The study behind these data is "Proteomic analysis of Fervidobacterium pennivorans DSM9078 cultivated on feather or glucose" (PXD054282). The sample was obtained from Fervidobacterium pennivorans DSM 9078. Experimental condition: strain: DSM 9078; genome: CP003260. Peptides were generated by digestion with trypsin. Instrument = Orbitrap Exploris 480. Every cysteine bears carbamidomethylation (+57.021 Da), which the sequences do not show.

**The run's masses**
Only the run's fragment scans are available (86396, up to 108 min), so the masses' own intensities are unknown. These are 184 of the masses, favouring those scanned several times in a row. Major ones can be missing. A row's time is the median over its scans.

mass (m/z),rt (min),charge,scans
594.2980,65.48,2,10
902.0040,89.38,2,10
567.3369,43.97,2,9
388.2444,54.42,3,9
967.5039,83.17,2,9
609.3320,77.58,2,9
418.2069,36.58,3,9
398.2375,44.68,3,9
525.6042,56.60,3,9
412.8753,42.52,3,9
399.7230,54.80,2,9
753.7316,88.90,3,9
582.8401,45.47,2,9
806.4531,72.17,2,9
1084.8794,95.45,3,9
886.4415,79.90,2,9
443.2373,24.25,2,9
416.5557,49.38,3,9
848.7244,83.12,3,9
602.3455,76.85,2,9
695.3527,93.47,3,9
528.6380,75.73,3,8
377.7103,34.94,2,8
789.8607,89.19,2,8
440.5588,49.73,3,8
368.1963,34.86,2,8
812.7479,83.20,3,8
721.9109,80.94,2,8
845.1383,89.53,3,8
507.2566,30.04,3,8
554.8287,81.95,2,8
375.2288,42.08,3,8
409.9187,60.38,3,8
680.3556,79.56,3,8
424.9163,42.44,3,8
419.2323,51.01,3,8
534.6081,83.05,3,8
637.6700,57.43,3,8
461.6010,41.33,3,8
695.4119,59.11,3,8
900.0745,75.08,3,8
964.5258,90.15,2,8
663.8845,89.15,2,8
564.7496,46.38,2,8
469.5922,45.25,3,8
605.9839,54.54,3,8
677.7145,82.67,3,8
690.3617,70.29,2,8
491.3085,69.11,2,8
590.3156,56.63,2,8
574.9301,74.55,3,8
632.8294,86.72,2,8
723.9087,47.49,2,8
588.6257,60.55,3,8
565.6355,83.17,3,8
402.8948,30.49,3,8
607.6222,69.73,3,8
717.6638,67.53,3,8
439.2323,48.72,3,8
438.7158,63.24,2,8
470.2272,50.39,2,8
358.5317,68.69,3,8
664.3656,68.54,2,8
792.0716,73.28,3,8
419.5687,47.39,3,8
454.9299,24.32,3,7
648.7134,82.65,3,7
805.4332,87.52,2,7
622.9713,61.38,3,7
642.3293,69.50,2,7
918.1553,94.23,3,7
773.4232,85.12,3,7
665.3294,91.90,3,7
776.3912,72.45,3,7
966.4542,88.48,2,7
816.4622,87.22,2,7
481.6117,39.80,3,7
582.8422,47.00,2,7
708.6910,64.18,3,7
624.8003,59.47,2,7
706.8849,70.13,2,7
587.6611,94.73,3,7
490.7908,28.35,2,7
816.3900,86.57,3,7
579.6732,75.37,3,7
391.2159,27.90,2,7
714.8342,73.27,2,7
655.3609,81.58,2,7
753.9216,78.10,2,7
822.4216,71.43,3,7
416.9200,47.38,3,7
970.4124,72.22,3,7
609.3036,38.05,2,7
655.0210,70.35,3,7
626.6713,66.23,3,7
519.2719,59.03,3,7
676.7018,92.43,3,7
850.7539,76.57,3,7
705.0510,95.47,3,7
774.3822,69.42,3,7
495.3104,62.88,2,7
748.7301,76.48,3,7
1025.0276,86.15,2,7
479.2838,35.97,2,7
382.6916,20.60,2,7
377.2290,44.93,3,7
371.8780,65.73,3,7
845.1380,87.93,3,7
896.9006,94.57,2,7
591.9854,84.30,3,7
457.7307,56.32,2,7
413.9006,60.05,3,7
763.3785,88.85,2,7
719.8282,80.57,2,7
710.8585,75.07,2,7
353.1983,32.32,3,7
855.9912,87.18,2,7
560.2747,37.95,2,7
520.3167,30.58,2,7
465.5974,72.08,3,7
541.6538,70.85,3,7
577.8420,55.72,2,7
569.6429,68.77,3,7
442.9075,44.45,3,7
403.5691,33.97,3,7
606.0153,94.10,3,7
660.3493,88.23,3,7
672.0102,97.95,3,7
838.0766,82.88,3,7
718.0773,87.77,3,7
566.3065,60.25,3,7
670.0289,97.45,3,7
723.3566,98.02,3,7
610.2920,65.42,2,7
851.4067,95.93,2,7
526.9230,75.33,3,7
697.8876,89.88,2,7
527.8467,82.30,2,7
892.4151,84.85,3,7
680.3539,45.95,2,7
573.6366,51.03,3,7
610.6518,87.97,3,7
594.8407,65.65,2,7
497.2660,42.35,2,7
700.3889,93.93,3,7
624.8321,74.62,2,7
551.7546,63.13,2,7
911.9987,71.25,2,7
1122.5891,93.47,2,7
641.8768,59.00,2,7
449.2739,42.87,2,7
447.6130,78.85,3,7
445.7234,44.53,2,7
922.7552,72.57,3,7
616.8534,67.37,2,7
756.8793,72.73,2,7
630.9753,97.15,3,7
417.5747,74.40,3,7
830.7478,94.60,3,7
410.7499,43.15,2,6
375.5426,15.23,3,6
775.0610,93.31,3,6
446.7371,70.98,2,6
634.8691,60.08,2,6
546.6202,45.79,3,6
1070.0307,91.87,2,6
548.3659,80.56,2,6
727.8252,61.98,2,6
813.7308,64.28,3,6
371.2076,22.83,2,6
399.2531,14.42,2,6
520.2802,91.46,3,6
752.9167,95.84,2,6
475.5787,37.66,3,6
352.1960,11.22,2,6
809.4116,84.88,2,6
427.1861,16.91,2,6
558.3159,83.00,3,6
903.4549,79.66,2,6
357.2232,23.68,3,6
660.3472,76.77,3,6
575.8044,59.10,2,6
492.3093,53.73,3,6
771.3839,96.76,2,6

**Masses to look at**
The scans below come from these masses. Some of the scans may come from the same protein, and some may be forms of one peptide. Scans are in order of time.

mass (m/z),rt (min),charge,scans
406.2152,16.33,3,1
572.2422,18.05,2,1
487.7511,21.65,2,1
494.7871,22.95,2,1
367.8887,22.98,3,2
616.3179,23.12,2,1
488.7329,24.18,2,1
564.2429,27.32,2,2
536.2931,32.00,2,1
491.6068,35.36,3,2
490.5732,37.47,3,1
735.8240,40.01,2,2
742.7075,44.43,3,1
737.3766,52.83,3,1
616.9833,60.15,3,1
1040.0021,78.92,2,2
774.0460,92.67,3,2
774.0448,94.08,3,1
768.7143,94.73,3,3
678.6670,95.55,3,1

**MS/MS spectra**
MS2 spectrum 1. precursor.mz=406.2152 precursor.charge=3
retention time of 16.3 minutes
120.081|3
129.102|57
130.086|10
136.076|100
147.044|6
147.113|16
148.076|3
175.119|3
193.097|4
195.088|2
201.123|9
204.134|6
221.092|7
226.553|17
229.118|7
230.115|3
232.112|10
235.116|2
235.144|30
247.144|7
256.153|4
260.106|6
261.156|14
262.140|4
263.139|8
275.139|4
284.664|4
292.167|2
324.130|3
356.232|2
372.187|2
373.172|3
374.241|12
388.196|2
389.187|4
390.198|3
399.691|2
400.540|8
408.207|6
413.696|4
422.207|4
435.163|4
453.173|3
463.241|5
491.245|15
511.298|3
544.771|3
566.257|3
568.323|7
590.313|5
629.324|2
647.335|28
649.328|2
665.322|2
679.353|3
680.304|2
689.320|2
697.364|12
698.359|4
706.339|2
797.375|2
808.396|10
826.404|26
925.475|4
Candidate: KYVEEGHLGGK
Confidence: 0.99
Peak identities:
136.076	imm. Y
129.102	y1-H2O
235.144	internal YV-CO
826.404	y8
147.113	y1
261.156	y3
697.364	y7
374.241	y4
130.086	y1-NH3
808.396	y8-H2O
201.123	internal VE-CO
263.139	internal YV
400.540	p-NH3 3+
229.118	internal VE
568.323	y6
204.134	y2
463.241	y9 2+
925.475	y9
275.139	b2-NH3
422.207	b7 2+
284.664	y6 2+
256.153	y5 2+
413.696	b7-NH3 2+
544.771	y10 2+
453.173	internal EEGH
511.298	y5
324.130	internal EGH
679.353	y7-H2O
356.232	y4-H2O
195.088	internal GH
689.320	b6-NH3
649.328	b5
706.339	b6
292.167	b2

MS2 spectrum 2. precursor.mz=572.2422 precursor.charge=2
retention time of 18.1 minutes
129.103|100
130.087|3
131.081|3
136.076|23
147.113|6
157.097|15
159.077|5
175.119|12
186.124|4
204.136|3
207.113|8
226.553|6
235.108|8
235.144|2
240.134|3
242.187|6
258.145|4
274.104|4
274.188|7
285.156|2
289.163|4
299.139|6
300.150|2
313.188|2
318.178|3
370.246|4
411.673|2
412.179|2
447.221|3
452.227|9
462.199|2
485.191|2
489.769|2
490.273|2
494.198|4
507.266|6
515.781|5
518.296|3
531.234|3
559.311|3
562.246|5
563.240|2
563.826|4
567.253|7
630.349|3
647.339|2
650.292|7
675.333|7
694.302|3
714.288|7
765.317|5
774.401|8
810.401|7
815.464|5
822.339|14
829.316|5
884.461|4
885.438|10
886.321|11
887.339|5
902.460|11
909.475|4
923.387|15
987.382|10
Candidate: GVTGDM[Oxidation]DYNR
Confidence: 0.99
Peak identities:
129.103	a2
136.076	imm. Y
157.097	b2
923.387	y8-CH4SO
822.339	y7-CH4SO
175.119	y1
987.382	y8
452.227	y3
567.253	y4
714.288	y5
650.292	y5-CH4SO
829.316	y6
159.077	internal TG
765.317	y6-CH4SO
494.198	y8 2+
289.163	y2
274.104	internal TGD
258.145	b3
131.081	internal TG-CO
240.134	b3-H2O
462.199	y8-CH4SO 2+
563.240	p-H2O 2+
485.191	y8-H2O 2+
412.179	b5-H2O

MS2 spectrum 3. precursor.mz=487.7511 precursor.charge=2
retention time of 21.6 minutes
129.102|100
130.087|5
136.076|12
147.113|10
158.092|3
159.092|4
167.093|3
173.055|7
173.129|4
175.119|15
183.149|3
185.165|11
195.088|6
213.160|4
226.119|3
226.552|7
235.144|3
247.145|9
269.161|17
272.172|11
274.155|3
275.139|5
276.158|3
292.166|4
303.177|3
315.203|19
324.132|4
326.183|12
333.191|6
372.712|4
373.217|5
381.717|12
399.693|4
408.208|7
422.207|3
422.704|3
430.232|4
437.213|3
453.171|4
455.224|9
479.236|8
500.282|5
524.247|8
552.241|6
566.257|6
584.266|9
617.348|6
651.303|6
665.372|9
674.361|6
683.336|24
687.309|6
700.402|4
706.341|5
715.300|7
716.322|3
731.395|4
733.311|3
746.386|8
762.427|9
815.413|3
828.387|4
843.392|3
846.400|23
Compared with scan 1, the neutral mass is about 242.14 Da lighter. The peaks in common include scan 1's b2, b6 and b7 2+. Shifted by that mass: scan 1's y5 to 269.161 (y2 here), y6 to 326.183 (y3 here), y7 to 455.224 (y4 here), y8 to 584.266 (y5 here), y9 to 683.336 (y6 here).
Candidate: KYVEEGHL
Confidence: 0.99
Peak identities:
683.336	y6
846.400	y7
269.161	y2
136.076	imm. Y
326.183	y3
584.266	y5
455.224	y4
479.236	p-NH3 2+
566.257	y5-H2O
706.341	b6
275.139	b2-NH3
292.166	b2
453.171	internal EEGH
324.132	internal EGH
828.387	y7-H2O
274.155	b2-H2O
422.207	b7 2+
437.213	y4-H2O
843.392	b7

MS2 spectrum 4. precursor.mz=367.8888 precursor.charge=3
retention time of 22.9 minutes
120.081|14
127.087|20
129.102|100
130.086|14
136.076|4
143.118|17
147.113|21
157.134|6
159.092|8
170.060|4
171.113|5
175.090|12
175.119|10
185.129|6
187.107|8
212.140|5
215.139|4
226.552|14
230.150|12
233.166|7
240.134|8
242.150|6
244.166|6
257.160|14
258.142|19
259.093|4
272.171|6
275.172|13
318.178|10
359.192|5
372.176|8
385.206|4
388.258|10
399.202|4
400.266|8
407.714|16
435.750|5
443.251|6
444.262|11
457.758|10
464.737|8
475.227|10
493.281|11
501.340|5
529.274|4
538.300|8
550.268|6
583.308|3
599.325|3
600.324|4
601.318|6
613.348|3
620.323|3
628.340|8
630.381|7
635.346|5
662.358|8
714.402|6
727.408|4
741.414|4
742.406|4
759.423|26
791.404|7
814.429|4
Candidate: LTKEELIQK
Confidence: 0.99
Peak identities:
129.102	y1-H2O
759.423	y6
147.113	y1
258.142	y2-NH3
130.086	y1-NH3
257.160	y2-H2O
275.172	y2
444.262	y7 2+
388.258	y3
372.176	internal EEL
630.381	y5
601.318	b5
714.402	b6
501.340	y4
435.750	y7-NH3 2+
359.192	internal TKE
215.139	b2
742.406	y6-NH3
741.414	y6-H2O
583.308	b5-H2O
613.348	y5-NH3

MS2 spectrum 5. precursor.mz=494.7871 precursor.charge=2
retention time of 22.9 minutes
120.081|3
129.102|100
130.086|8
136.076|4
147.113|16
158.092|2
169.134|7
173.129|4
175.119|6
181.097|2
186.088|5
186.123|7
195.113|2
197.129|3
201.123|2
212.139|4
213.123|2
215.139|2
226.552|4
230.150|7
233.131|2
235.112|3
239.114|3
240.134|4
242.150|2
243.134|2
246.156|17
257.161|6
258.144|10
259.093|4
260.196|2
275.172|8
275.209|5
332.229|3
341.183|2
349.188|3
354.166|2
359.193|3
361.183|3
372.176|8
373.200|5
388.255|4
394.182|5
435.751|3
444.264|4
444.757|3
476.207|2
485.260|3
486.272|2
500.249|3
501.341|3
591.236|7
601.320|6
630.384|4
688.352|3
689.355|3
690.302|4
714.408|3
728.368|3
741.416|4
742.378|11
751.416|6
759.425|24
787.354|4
Compared with scan 4, the neutral mass is about 113.08 Da lighter. Shared peaks include that scan's y1, y2, y3, y4, y5, y6 and y7 2+. Shifted by that mass: that scan's b6 to 601.320 (b5 here).
Candidate: TKEELIQK
Confidence: 0.99
Peak identities:
129.102	y1-H2O
759.425	y6
147.113	y1
258.144	y2-NH3
372.176	internal EEL
275.172	y2
130.086	y1-NH3
230.150	b2
601.320	b5
257.161	y2-H2O
444.264	y7 2+
388.255	y3
630.384	y5
212.139	b2-H2O
741.416	y6-H2O
501.341	y4
435.751	y7-NH3 2+
349.188	b6-NH3 2+
485.260	internal EELI
714.408	b6
359.193	b3
341.183	b3-H2O
354.166	internal EEL-H2O
213.123	b2-NH3
486.272	p-NH3 2+

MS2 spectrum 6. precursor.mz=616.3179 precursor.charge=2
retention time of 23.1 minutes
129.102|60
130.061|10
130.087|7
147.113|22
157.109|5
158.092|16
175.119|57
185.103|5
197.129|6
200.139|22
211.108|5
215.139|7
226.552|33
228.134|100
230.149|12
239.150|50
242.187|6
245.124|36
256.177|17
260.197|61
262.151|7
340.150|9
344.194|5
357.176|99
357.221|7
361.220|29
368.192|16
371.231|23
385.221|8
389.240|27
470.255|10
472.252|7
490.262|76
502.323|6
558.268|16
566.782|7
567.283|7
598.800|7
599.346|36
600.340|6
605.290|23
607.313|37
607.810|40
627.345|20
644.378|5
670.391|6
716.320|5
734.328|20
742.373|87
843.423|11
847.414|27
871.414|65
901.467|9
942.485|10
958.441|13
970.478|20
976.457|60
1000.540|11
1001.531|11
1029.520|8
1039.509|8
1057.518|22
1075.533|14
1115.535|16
Candidate: VRELEDEVSR
Confidence: 0.99
Peak identities:
742.373	b6
490.262	y4
871.414	b7
976.457	y8
175.119	y1
239.150	b2-NH3
607.810	p-NH3 2+
607.313	p-H2O 2+
245.124	y2-NH3
361.220	y3
847.414	y7
605.290	y5
1057.518	b9
627.345	b5
734.328	y6
970.478	b8
256.177	b2
1115.535	y9-NH3
558.268	y9-NH3 2+
368.192	b3-NH3
158.092	y1-NH3
958.441	y8-H2O
843.423	a7
942.485	a8
1029.520	a9
385.221	b3
1039.509	b9-H2O
567.283	y9 2+ isotope
472.252	y4-H2O
566.782	y9 2+
262.151	y2
357.221	a3
157.109	y1-H2O
716.320	y6-H2O
344.194	y3-NH3

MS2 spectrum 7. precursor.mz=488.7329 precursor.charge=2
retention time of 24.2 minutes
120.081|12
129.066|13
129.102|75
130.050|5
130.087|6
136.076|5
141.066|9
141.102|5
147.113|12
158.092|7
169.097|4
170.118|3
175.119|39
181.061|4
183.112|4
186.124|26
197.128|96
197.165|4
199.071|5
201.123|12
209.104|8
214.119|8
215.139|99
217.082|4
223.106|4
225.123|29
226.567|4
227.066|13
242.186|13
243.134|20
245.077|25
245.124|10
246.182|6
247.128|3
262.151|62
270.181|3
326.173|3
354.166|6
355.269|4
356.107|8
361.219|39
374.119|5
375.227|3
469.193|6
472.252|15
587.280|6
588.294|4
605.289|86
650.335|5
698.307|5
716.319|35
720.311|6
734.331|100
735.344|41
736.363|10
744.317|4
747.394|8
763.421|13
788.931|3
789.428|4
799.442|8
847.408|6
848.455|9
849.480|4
Against scan 6, the neutral mass is about 255.17 Da lighter. The peaks in common include scan 6's y1, y2, y3, y5, y6 and y7.
Candidate: ELEDEVSR
Confidence: 0.99
Peak identities:
734.331	y6
215.139	a2
605.289	y5
262.151	y2
175.119	y1
361.219	y3
716.319	y6-H2O
225.123	b2-H2O
245.077	internal ED
243.134	b2
472.252	y4-H2O
227.066	internal ED-H2O
245.124	y2-NH3
356.107	internal EDE-H2O
158.092	y1-NH3
847.408	y7
469.193	b4-H2O
587.280	y5-H2O
354.166	b3-H2O
374.119	internal EDE
217.082	internal ED-CO

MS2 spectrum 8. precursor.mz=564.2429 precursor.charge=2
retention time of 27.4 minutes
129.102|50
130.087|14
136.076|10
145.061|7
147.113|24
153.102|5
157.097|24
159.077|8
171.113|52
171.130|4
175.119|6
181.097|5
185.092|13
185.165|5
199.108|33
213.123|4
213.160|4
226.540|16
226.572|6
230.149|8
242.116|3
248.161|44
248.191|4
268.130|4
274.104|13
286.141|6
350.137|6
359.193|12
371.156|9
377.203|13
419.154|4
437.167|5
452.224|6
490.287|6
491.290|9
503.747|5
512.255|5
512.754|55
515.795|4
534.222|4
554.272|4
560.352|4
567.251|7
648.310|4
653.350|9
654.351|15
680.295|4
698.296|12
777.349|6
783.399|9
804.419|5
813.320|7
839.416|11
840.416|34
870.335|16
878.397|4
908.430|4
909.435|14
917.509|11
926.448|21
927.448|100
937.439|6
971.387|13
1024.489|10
Against scan 2, the neutral mass is about 16.00 Da lighter. The peaks in common include that scan's b2, y1, y3 and y4. Moved by the same mass: scan 2's y5 to 698.296, y6 to 813.320, y8 to 971.387.
Candidate: GVTGDMDYNR
Confidence: 0.99
Peak identities:
129.102	a2
157.097	b2
870.335	y7
971.387	y8
698.296	y5
136.076	imm. Y
230.149	a3
813.320	y6
567.251	y4
175.119	y1
452.224	y3
Probably mixed in: TPSGEYLETK [z=2] - y1 147.113, b2 199.108, y2 248.161, b3 286.141, y3 377.203, y4 490.287, y5 653.350, y7 839.416, y8 926.448

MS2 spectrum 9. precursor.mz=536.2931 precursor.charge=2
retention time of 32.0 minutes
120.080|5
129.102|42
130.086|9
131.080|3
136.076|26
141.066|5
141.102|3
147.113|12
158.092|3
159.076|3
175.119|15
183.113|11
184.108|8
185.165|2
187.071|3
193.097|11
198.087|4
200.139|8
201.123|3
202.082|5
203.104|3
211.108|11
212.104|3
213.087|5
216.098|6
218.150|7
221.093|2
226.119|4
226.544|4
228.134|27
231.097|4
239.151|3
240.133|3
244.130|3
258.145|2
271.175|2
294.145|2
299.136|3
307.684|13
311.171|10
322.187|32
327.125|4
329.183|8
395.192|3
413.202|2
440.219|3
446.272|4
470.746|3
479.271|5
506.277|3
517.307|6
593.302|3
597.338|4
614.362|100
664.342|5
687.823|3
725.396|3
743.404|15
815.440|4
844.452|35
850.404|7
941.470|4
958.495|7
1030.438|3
Candidate: LNTEPASALR
Confidence: 0.99
Peak identities:
614.362	y6
844.452	y8
228.134	b2
743.404	y7
175.119	y1
307.684	y6 2+
211.108	b2-NH3
311.171	b3-H2O
329.183	b3
200.139	a2
958.495	y9
216.098	internal NT
517.307	y5
213.087	internal TE-H2O
141.066	internal AS-H2O
941.470	y9-NH3
446.272	y4
198.087	internal NT-H2O
597.338	y6-NH3
231.097	internal TE
158.092	y1-NH3
203.104	internal TE-CO
725.396	y7-H2O
159.076	internal AS
131.080	internal AS-CO
470.746	y9-H2O 2+
271.175	y2-NH3

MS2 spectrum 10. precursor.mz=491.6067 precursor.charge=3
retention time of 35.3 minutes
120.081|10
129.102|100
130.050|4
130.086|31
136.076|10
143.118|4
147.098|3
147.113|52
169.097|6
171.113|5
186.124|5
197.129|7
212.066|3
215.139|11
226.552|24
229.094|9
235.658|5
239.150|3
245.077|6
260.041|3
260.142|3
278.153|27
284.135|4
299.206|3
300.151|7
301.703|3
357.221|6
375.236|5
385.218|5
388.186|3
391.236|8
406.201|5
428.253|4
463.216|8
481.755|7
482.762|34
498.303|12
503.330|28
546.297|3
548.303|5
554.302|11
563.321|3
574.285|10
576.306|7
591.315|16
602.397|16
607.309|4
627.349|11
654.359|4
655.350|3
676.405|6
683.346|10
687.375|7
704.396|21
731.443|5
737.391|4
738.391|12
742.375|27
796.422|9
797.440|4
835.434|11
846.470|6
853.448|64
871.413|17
Relative to scan 6, the neutral mass is about 241.18 Da heavier. Recurring here: scan 6's b3, b5, b6 and b7. Moved by the same mass, divided by the ion's charge: scan 6's y2 to 503.330 (y4 here), y3 to 602.397 (y5 here), y4 to 731.443 (y6 here), y5 to 846.470 (y7 here), y9 2+ to 687.375 (y11 2+ here).
Candidate: VRELEDEVSRLK
Confidence: 0.99
Peak identities:
129.102	y1-H2O
147.113	y1
130.086	y1-NH3
503.330	y4
742.375	b6
871.413	b7
602.397	y5
498.303	b4
627.349	b5
120.081	b2-NH3 2+
687.375	y11 2+
357.221	a3
846.470	y7
385.218	b3
731.443	y6
607.309	b10 2+
239.150	b2-NH3
655.350	b11-NH3 2+
301.703	y5 2+
Probably mixed in: KGIEYLMK [z=2] - b2 186.124, y2 278.153, b3 299.206, y3 391.236, b4 428.253, y4 554.302, b5 591.315, y5 683.346, b6 704.396, y6 796.422, b7 835.434, y7 853.448

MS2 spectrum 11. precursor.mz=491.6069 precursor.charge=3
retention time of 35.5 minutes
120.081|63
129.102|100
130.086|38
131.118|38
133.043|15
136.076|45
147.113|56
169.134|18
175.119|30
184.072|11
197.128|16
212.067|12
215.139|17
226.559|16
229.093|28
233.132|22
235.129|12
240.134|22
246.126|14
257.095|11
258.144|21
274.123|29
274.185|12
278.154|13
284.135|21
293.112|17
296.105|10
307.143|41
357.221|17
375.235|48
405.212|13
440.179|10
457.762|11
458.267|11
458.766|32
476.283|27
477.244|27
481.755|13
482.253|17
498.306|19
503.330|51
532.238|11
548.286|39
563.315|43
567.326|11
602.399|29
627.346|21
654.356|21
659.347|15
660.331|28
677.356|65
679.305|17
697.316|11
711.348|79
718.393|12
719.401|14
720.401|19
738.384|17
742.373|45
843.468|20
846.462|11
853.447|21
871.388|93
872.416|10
Same precursor as scan 10 and at about the same time. Recurring here: scan 10's b4, b5, b6, y1, y4, y5 and y7.
Candidate: VRELEDEVSRLK
Confidence: 0.99
Peak identities:
129.102	y1-H2O
120.081	b2-NH3 2+
147.113	y1
503.330	y4
742.373	b6
130.086	y1-NH3
602.399	y5
627.346	b5
498.306	b4
357.221	a3
846.462	y7

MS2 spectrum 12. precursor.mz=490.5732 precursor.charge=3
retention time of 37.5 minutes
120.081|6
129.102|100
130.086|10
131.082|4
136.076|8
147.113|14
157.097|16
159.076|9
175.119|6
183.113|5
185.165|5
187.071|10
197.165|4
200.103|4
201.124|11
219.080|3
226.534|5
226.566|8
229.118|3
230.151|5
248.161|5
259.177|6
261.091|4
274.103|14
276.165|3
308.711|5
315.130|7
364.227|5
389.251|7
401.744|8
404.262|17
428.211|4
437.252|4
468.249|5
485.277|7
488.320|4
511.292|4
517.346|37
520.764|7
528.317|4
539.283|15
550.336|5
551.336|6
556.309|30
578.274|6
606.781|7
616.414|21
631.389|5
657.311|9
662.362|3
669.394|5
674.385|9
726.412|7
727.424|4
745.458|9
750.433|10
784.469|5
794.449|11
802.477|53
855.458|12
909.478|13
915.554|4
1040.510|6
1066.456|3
Compared with scan 8, the neutral mass is about 342.23 Da heavier. Recurring here: that scan's b2. Shifted by that mass: that scan's y1 to 517.346 (y4 here), y3 to 794.449 (y6 here), y4 to 909.478 (y7 here), y5 to 1040.510 (y8 here).
Candidate: GVTGDMDYNRLTK
Confidence: 0.98
Peak identities:
129.102	a2
517.346	y4
157.097	b2
147.113	y1
274.103	internal TGD
909.478	y7
794.449	y6
201.124	internal VT
130.086	y1-NH3
159.076	internal TG
657.311	y11 2+
136.076	imm. Y
520.764	y8 2+
578.274	y9 2+
259.177	y4 2+
1040.510	y8
631.389	y5
230.151	a3
183.113	internal VT-H2O
248.161	y2
131.082	internal TG-CO
Probably mixed in: KIENAIGEVITRK [z=3] - y3 404.262, b5 556.309, y5 616.414, b6 669.394, b7 726.412, y6 745.458, y7 802.477, b8 855.458

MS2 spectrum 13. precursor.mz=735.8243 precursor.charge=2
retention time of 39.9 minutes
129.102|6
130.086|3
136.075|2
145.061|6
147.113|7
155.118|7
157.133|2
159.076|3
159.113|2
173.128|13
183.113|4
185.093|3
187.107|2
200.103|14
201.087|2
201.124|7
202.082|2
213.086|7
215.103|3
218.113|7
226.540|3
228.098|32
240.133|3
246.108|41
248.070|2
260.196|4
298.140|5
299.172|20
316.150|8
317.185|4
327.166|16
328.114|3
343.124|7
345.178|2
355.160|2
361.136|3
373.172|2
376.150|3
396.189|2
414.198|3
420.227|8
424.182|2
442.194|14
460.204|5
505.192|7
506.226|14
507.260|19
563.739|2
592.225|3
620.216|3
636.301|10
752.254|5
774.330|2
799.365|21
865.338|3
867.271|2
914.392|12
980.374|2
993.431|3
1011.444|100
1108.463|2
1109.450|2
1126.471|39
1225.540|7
Candidate: SGTVDPDYESCIK
Confidence: 0.99
Peak identities:
1011.444	y8
246.108	b3
1126.471	y9
228.098	b3-H2O
799.365	y6
507.260	y4
327.166	b4-H2O
506.226	y8 2+
442.194	b5-H2O
173.128	internal TV-CO
914.392	y7
636.301	y5
420.227	y3
316.150	internal TVD
218.113	a3
1225.540	y10
505.192	internal PDYE
147.113	y1
213.086	internal DP
201.124	internal TV
145.061	b2
129.102	y1-H2O
460.204	b5
298.140	internal TVD-H2O
752.254	internal PDYESC
183.113	internal TV-H2O
260.196	y2
328.114	internal DPD
993.431	y8-H2O
592.225	internal PDYES
376.150	internal PDY
215.103	internal VD
159.076	internal GT
130.086	y1-NH3
185.093	internal DP-CO
563.739	y9 2+
136.075	imm. Y
345.178	b4
373.172	internal GTVD
1109.450	y9-NH3
187.107	internal VD-CO
1108.463	y9-H2O
248.070	internal SC

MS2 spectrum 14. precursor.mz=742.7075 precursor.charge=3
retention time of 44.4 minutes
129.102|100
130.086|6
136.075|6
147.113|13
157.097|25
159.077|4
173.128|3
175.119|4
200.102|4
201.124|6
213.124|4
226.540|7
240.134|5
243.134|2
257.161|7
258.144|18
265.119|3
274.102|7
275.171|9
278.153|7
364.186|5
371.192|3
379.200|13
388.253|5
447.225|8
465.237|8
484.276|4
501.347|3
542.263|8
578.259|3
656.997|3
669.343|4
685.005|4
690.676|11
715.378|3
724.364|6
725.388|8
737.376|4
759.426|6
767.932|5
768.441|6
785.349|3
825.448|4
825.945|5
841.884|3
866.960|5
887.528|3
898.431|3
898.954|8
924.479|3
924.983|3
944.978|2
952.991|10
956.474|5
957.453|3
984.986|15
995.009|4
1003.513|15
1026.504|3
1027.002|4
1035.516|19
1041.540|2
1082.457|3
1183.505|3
Compared with scan 2, this peptide measures about 1082.63 Da heavier. Shared peaks include scan 2's b2 and b3. Moved by the same mass, divided by the ion's charge: that scan's y8 2+ to 1035.516 (y17 2+ here).
Candidate: GVTGDM[Oxidation]DYNRLTKEELIQK
Confidence: 0.99
Peak identities:
129.102	a2
157.097	b2
1035.516	y17 2+
258.144	b3
1003.513	y17-CH4SO 2+
984.986	y16 2+
147.113	y1
690.676	y17 3+
952.991	y16-CH4SO 2+
275.171	y2
898.954	y14 2+
257.161	y2-H2O
274.102	internal TGD
136.075	imm. Y
201.124	internal VT
130.086	y1-NH3
759.426	y6
240.134	b3-H2O
866.960	y14-CH4SO 2+
388.253	y3
825.945	y13 2+ isotope
767.932	y12 2+
956.474	y15 2+
484.276	internal ELIQ
825.448	y13 2+
1027.002	y17-NH3 2+
159.077	internal TG
924.983	y15-CH4SO 2+ isotope
887.528	y7
501.347	y4
656.997	y16 3+
173.128	internal VT-CO
924.479	y15-CH4SO 2+
1026.504	y17-H2O 2+
243.134	internal EL

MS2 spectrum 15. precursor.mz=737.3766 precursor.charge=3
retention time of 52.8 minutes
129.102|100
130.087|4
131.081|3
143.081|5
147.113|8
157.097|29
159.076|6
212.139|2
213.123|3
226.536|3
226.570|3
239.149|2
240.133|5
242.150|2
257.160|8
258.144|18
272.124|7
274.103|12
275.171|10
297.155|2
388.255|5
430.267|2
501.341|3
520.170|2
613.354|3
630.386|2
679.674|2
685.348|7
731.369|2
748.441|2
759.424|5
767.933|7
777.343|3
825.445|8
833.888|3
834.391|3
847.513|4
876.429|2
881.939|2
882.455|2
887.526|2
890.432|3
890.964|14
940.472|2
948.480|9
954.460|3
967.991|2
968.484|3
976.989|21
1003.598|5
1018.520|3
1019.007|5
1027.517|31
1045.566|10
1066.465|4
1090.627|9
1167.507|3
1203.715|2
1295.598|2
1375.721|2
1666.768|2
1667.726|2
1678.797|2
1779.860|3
Compared with scan 14, the neutral mass is about 15.99 Da lighter. The peaks in common include scan 14's y1, y2, y3, y4, y6, y7, y12 2+ and y13 2+. Moved by the same mass, divided by the ion's charge: scan 14's y14 2+ to 890.964, y15 2+ to 948.480, y16 2+ to 976.989, y17 2+ to 1027.517, y17 3+ to 685.348.
Candidate: GVTGDMDYNRLTKEELIQK
Confidence: 0.99
Peak identities:
129.102	a2
1027.517	y17 2+
157.097	b2
976.989	y16 2+
258.144	b3
890.964	y14 2+
274.103	internal TGD
275.171	y2
948.480	y15 2+
825.445	y13 2+
257.160	y2-H2O
147.113	y1
767.933	y12 2+
685.348	y17 3+
159.076	internal TG
388.255	y3
240.133	b3-H2O
1019.007	y17-NH3 2+
759.424	y6
130.087	y1-NH3
968.484	b17 2+
501.341	y4
1018.520	y17-H2O 2+
613.354	y5-NH3
131.081	internal TG-CO
297.155	b4-H2O
731.369	p-H2O 3+
882.455	y14-NH3 2+
887.526	y7
630.386	y5
242.150	internal IQ
967.991	y16-H2O 2+

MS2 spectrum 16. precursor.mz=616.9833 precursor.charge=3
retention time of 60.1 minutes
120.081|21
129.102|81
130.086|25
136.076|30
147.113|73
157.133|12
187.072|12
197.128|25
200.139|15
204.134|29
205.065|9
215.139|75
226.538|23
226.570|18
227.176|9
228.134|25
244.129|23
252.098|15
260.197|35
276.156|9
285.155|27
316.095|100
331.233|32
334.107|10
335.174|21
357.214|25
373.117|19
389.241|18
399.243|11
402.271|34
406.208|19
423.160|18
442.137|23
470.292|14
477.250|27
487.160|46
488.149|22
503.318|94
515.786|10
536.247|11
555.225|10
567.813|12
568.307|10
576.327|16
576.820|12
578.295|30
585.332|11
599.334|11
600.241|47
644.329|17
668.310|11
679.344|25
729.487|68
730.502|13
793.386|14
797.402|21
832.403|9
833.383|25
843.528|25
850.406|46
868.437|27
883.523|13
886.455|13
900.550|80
Candidate: EITDKLDALGNTTAAMGK
Confidence: 0.99
Peak identities:
129.102	y1-H2O
215.139	a2
147.113	y1
850.406	y9
578.295	y6
204.134	y2
285.155	internal LGN
868.437	b8-H2O
477.250	y5
833.383	y9-NH3
357.214	internal DKL
679.344	y7
130.086	y1-NH3
244.129	internal TAA
797.402	b7-H2O
335.174	y3
406.208	y4
793.386	y8
886.455	b8
832.403	y9-H2O
Probably mixed in: EGM[Oxidation]GNIITAALK [z=2] - b2 187.072, y2 260.197, y3 331.233, b3 334.107, y4 402.271, y5 503.318, y7 729.487, y8 843.528, y9 900.550

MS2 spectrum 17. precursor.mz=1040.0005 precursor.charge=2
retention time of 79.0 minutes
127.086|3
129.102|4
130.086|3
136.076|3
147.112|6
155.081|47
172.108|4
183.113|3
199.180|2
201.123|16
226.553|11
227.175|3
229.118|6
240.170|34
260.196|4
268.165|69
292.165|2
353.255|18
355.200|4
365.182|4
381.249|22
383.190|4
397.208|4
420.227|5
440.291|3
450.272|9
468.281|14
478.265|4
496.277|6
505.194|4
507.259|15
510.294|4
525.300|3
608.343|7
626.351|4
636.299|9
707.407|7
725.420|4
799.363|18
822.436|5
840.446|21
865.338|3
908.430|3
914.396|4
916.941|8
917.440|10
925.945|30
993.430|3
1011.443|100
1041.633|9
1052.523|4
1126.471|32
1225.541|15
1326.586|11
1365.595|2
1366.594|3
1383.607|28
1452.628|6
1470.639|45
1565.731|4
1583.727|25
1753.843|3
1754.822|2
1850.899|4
Against scan 13, this peptide measures about 608.35 Da heavier. The peaks in common include scan 13's y3, y4, y5, y6, y7, y8, y9 and y10.
Candidate: EVPGILSGTVDPDYESCIK
Confidence: 0.99
Peak identities:
1011.443	y8
268.165	internal PGI
155.081	internal PG
1470.639	y13
1126.471	y9
925.945	y17 2+
1383.607	y12
1583.727	y14
381.249	internal PGIL
799.363	y6
201.123	a2
507.259	y4
1225.541	y10
468.281	a5
1326.586	y11
917.440	y17-NH3 2+
636.299	y5
916.941	y17-H2O 2+
1452.628	y13-H2O
147.112	y1
496.277	b5
229.118	b2
420.227	y3
365.182	b4-H2O
505.194	internal PDYE
355.200	a4
260.196	y2
478.265	b5-H2O
383.190	b4
129.102	y1-H2O
914.396	y7
227.175	internal IL
525.300	internal PGILSG
1753.843	y16
993.430	y8-H2O
130.086	y1-NH3
1366.594	y12-NH3
136.076	imm. Y
127.086	internal PG-CO
1365.595	y12-H2O
199.180	internal IL-CO

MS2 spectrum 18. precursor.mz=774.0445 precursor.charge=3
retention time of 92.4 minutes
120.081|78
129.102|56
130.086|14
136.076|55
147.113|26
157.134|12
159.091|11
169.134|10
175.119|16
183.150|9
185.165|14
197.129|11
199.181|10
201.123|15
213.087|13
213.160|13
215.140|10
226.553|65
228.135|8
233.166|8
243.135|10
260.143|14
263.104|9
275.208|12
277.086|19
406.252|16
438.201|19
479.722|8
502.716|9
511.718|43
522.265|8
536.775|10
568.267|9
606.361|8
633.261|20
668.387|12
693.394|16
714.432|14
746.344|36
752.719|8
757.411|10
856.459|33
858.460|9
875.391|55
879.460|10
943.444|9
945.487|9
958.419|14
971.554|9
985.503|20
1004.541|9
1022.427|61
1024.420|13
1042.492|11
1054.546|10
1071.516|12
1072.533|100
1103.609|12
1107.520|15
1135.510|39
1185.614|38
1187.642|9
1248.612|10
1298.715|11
Candidate: MRESELEM[Oxidation]LLSEYSSIMKK
Confidence: 0.99
Peak identities:
1072.533	y9
1022.427	b8
129.102	y1-H2O
875.391	b7
136.076	imm. Y
511.718	b8 2+
1135.510	b9
1185.614	y10
746.344	b6
856.459	y7
147.113	y1
985.503	y8
633.261	b5
277.086	internal EM[Oxidation]
438.201	b7 2+
693.394	y6
406.252	y3
1107.520	a9
201.123	internal LS
130.086	y1-NH3
260.143	internal MK
275.208	y2
1071.516	b9-CH4SO
1298.715	y11
215.140	internal EL-CO
536.775	y9 2+
243.135	internal EL
1248.612	b10
568.267	b9 2+
502.716	b8-H2O 2+
606.361	y5

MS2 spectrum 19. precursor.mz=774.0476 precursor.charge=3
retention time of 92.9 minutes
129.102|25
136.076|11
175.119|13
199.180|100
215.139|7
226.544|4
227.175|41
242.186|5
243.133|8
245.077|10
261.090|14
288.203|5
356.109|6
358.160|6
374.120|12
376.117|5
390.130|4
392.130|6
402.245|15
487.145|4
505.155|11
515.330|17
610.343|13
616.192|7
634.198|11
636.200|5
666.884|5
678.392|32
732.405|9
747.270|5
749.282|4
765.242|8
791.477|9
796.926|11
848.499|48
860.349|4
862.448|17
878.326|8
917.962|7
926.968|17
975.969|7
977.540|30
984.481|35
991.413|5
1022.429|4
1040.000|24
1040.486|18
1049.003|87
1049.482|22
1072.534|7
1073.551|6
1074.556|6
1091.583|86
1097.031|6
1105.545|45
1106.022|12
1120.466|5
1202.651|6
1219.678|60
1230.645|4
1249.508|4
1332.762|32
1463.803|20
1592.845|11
Candidate: MRESELEM[Oxidation]LLSEYSSIMKK
Confidence: 0.35
Close rivals: M[Oxidation]RESELEMLLSEYSSIMKK, probability 0.25
Positional isomers that this scan does not fully resolve.
Peak identities, assuming the first:
129.102	y1-H2O
136.076	imm. Y
1072.534	y9
1022.429	b8

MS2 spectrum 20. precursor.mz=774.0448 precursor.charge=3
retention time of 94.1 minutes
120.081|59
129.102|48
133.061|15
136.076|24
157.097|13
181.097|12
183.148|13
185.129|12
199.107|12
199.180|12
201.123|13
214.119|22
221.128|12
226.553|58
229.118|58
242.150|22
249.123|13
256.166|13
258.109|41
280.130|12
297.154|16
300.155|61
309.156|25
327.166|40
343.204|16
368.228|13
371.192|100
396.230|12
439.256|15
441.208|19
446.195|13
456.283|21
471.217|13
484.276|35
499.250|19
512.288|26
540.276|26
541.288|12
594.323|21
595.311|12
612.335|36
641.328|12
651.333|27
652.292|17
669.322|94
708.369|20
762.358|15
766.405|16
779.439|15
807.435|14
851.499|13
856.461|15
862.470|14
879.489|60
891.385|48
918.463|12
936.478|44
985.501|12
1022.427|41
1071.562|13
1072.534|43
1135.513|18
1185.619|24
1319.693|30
Same precursor as scan 18, but 2 min later. A modification may sit on another residue here, which would move the fragments between the two sites. The peaks in common include scan 18's b8, b9, y7, y8, y9 and y10.
Candidate: M[Oxidation]RESELEMLLSEYSSIMKK
Confidence: 0.90
Peak identities:
129.102	y1-H2O
891.385	b7
1072.534	y9
1022.427	b8
136.076	imm. Y
1185.619	y10
1135.513	b9
856.461	y7
446.195	b7 2+
985.501	y8

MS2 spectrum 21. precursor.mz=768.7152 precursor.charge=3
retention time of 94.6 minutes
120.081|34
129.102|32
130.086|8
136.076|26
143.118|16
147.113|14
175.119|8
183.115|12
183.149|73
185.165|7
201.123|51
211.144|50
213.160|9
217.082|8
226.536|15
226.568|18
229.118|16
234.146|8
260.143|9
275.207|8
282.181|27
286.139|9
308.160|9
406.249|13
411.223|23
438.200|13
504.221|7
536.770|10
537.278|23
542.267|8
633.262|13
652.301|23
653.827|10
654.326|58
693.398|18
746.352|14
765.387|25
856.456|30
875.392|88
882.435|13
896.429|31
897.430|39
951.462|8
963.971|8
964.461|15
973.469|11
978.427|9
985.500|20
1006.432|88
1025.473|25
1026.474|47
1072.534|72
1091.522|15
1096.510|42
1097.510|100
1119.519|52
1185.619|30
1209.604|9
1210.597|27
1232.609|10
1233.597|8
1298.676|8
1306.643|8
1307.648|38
Compared with scan 18, this peptide measures about 15.99 Da lighter. The peaks in common include scan 18's y2, y3, y6, y7, y8, y9, y9 2+ and y10. Moved by the same mass: scan 18's b8 to 1006.432, b9 to 1119.519, b10 to 1232.609.
Candidate: MRESELEMLLSEYSSIMKK
Confidence: 0.99
Peak identities:
875.392	b7
1006.432	b8
1072.534	y9
1119.519	b9
129.102	y1-H2O
1185.619	y10
856.456	y7
136.076	imm. Y
985.500	y8
693.398	y6
1091.522	a9
746.352	b6
147.113	y1
438.200	b7 2+
633.262	b5
406.249	y3
1232.609	b10
536.770	y9 2+
130.086	y1-NH3
275.207	y2
504.221	b4

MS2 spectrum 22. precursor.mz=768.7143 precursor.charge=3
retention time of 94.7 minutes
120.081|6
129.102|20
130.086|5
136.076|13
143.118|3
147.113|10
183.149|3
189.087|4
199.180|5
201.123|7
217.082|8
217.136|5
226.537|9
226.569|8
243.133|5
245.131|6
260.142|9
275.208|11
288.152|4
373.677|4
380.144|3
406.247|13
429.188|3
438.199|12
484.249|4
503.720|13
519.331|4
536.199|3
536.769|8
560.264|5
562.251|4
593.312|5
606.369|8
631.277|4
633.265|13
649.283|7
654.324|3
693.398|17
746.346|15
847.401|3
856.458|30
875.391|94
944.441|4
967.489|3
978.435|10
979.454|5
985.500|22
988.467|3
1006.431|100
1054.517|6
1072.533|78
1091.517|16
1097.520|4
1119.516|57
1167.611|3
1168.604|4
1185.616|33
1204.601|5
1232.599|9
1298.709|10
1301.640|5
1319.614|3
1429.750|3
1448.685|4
The same precursor as scan 21 and at about the same time. Recurring here: scan 21's y2, y3, y6, y7, y8, y9, y9 2+ and y10.
Candidate: MRESELEMLLSEYSSIMKK
Confidence: 0.99
Peak identities:
1006.431	b8
875.391	b7
1072.533	y9
1119.516	b9
1185.616	y10
856.458	y7
985.500	y8
129.102	y1-H2O
693.398	y6
1091.517	a9
746.346	b6
406.247	y3
633.265	b5
136.076	imm. Y
503.720	b8 2+
438.199	b7 2+
275.208	y2
1298.709	y11
978.435	a8
147.113	y1
1232.599	b10
260.142	internal MK
536.769	y9 2+
606.369	y5
217.082	internal ES
201.123	internal LS
1054.517	y9-H2O
245.131	internal ML
217.136	internal ML-CO
1204.601	a10
130.086	y1-NH3
243.133	internal EL
593.312	y10 2+
560.264	b9 2+
1448.685	b12
189.087	internal ES-CO
288.152	b2
373.677	b6 2+
519.331	y4
484.249	y8-H2O 2+
847.401	a7
1429.750	y12
967.489	y8-H2O
1167.611	y10-H2O
380.144	internal SEY

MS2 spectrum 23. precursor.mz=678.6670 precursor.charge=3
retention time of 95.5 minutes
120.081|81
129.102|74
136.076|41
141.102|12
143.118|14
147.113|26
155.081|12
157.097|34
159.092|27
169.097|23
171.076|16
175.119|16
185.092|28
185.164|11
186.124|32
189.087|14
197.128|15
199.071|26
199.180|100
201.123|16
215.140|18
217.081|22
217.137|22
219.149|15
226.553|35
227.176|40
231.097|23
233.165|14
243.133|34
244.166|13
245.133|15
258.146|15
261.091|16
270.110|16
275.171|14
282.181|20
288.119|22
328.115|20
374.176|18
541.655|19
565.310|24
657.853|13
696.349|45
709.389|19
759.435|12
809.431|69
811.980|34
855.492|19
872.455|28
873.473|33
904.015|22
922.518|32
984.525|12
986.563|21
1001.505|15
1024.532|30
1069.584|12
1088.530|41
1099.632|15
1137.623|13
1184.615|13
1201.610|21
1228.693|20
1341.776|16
Candidate: ESELEMLLSEYSSIM[Oxidation]KK isolated at M+1
Confidence: 0.99
Peak identities:
129.102	y1-H2O
1088.530	y9
136.076	imm. Y
1024.532	y9-CH4SO
872.455	y7
199.071	b2-H2O
147.113	y1
217.081	b2
1201.610	y10
328.115	b3-H2O
709.389	y6
1001.505	y8
189.087	a2
657.853	y11 2+

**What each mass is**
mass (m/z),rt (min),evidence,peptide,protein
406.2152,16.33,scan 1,KYVEEGHLGGK,hppA
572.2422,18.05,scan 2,GVTGDM[Oxidation]DYNR,Diguanylate cyclase (GGDEF) domain-containing protein (H9U9P3)
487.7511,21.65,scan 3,KYVEEGHL,hppA
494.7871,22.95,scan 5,TKEELIQK,Diguanylate cyclase (GGDEF) domain-containing protein (H9U9P3)
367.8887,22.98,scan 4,LTKEELIQK,Diguanylate cyclase (GGDEF) domain-containing protein (H9U9P3)
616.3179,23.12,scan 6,VRELEDEVSR,Diguanylate cyclase (GGDEF) domain-containing protein (H9U9P3)
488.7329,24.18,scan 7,ELEDEVSR,Diguanylate cyclase (GGDEF) domain-containing protein (H9U9P3)
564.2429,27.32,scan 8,GVTGDMDYNR,Diguanylate cyclase (GGDEF) domain-containing protein (H9U9P3)
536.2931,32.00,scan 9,LNTEPASALR,hppA
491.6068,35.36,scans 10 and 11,VRELEDEVSRLK,Diguanylate cyclase (GGDEF) domain-containing protein (H9U9P3)
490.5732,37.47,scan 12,GVTGDMDYNRLTK,Diguanylate cyclase (GGDEF) domain-containing protein (H9U9P3)
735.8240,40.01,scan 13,SGTVDPDYESCIK,hppA
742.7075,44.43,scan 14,GVTGDM[Oxidation]DYNRLTKEELIQK,Diguanylate cyclase (GGDEF) domain-containing protein (H9U9P3)
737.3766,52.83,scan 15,GVTGDMDYNRLTKEELIQK,Diguanylate cyclase (GGDEF) domain-containing protein (H9U9P3)
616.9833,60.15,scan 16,EITDKLDALGNTTAAMGK,hppA
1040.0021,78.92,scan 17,EVPGILSGTVDPDYESCIK,hppA
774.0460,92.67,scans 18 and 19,MRESELEM[Oxidation]LLSEYSSIMKK,Diguanylate cyclase (GGDEF) domain-containing protein (H9U9P3)
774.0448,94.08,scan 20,M[Oxidation]RESELEMLLSEYSSIMKK,Diguanylate cyclase (GGDEF) domain-containing protein (H9U9P3)
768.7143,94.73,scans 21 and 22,MRESELEMLLSEYSSIMKK,Diguanylate cyclase (GGDEF) domain-containing protein (H9U9P3)
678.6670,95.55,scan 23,ESELEMLLSEYSSIM[Oxidation]KK isolated at M+1,Diguanylate cyclase (GGDEF) domain-containing protein (H9U9P3)

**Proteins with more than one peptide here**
- Scans 1, 3, 9, 13, 16 and 17: 6 peptides of Putative K(+)-stimulated pyrophosphate-energized sodium pump (hppA, H9UE74). These scans cover residues 267-276, 420-437, 510-528 and 591-601 of its 649 residues.
- Scans 2, 4, 5, 6, 7, 8, 10, 11, 12, 14, 15, 18, 20, 21, 22 and 23: 10 peptides of Diguanylate cyclase (GGDEF) domain-containing protein (Ferpe_0074, H9U9P3). These scans cover residues 2-51 of its 199 residues. Scan 19 may belong here too.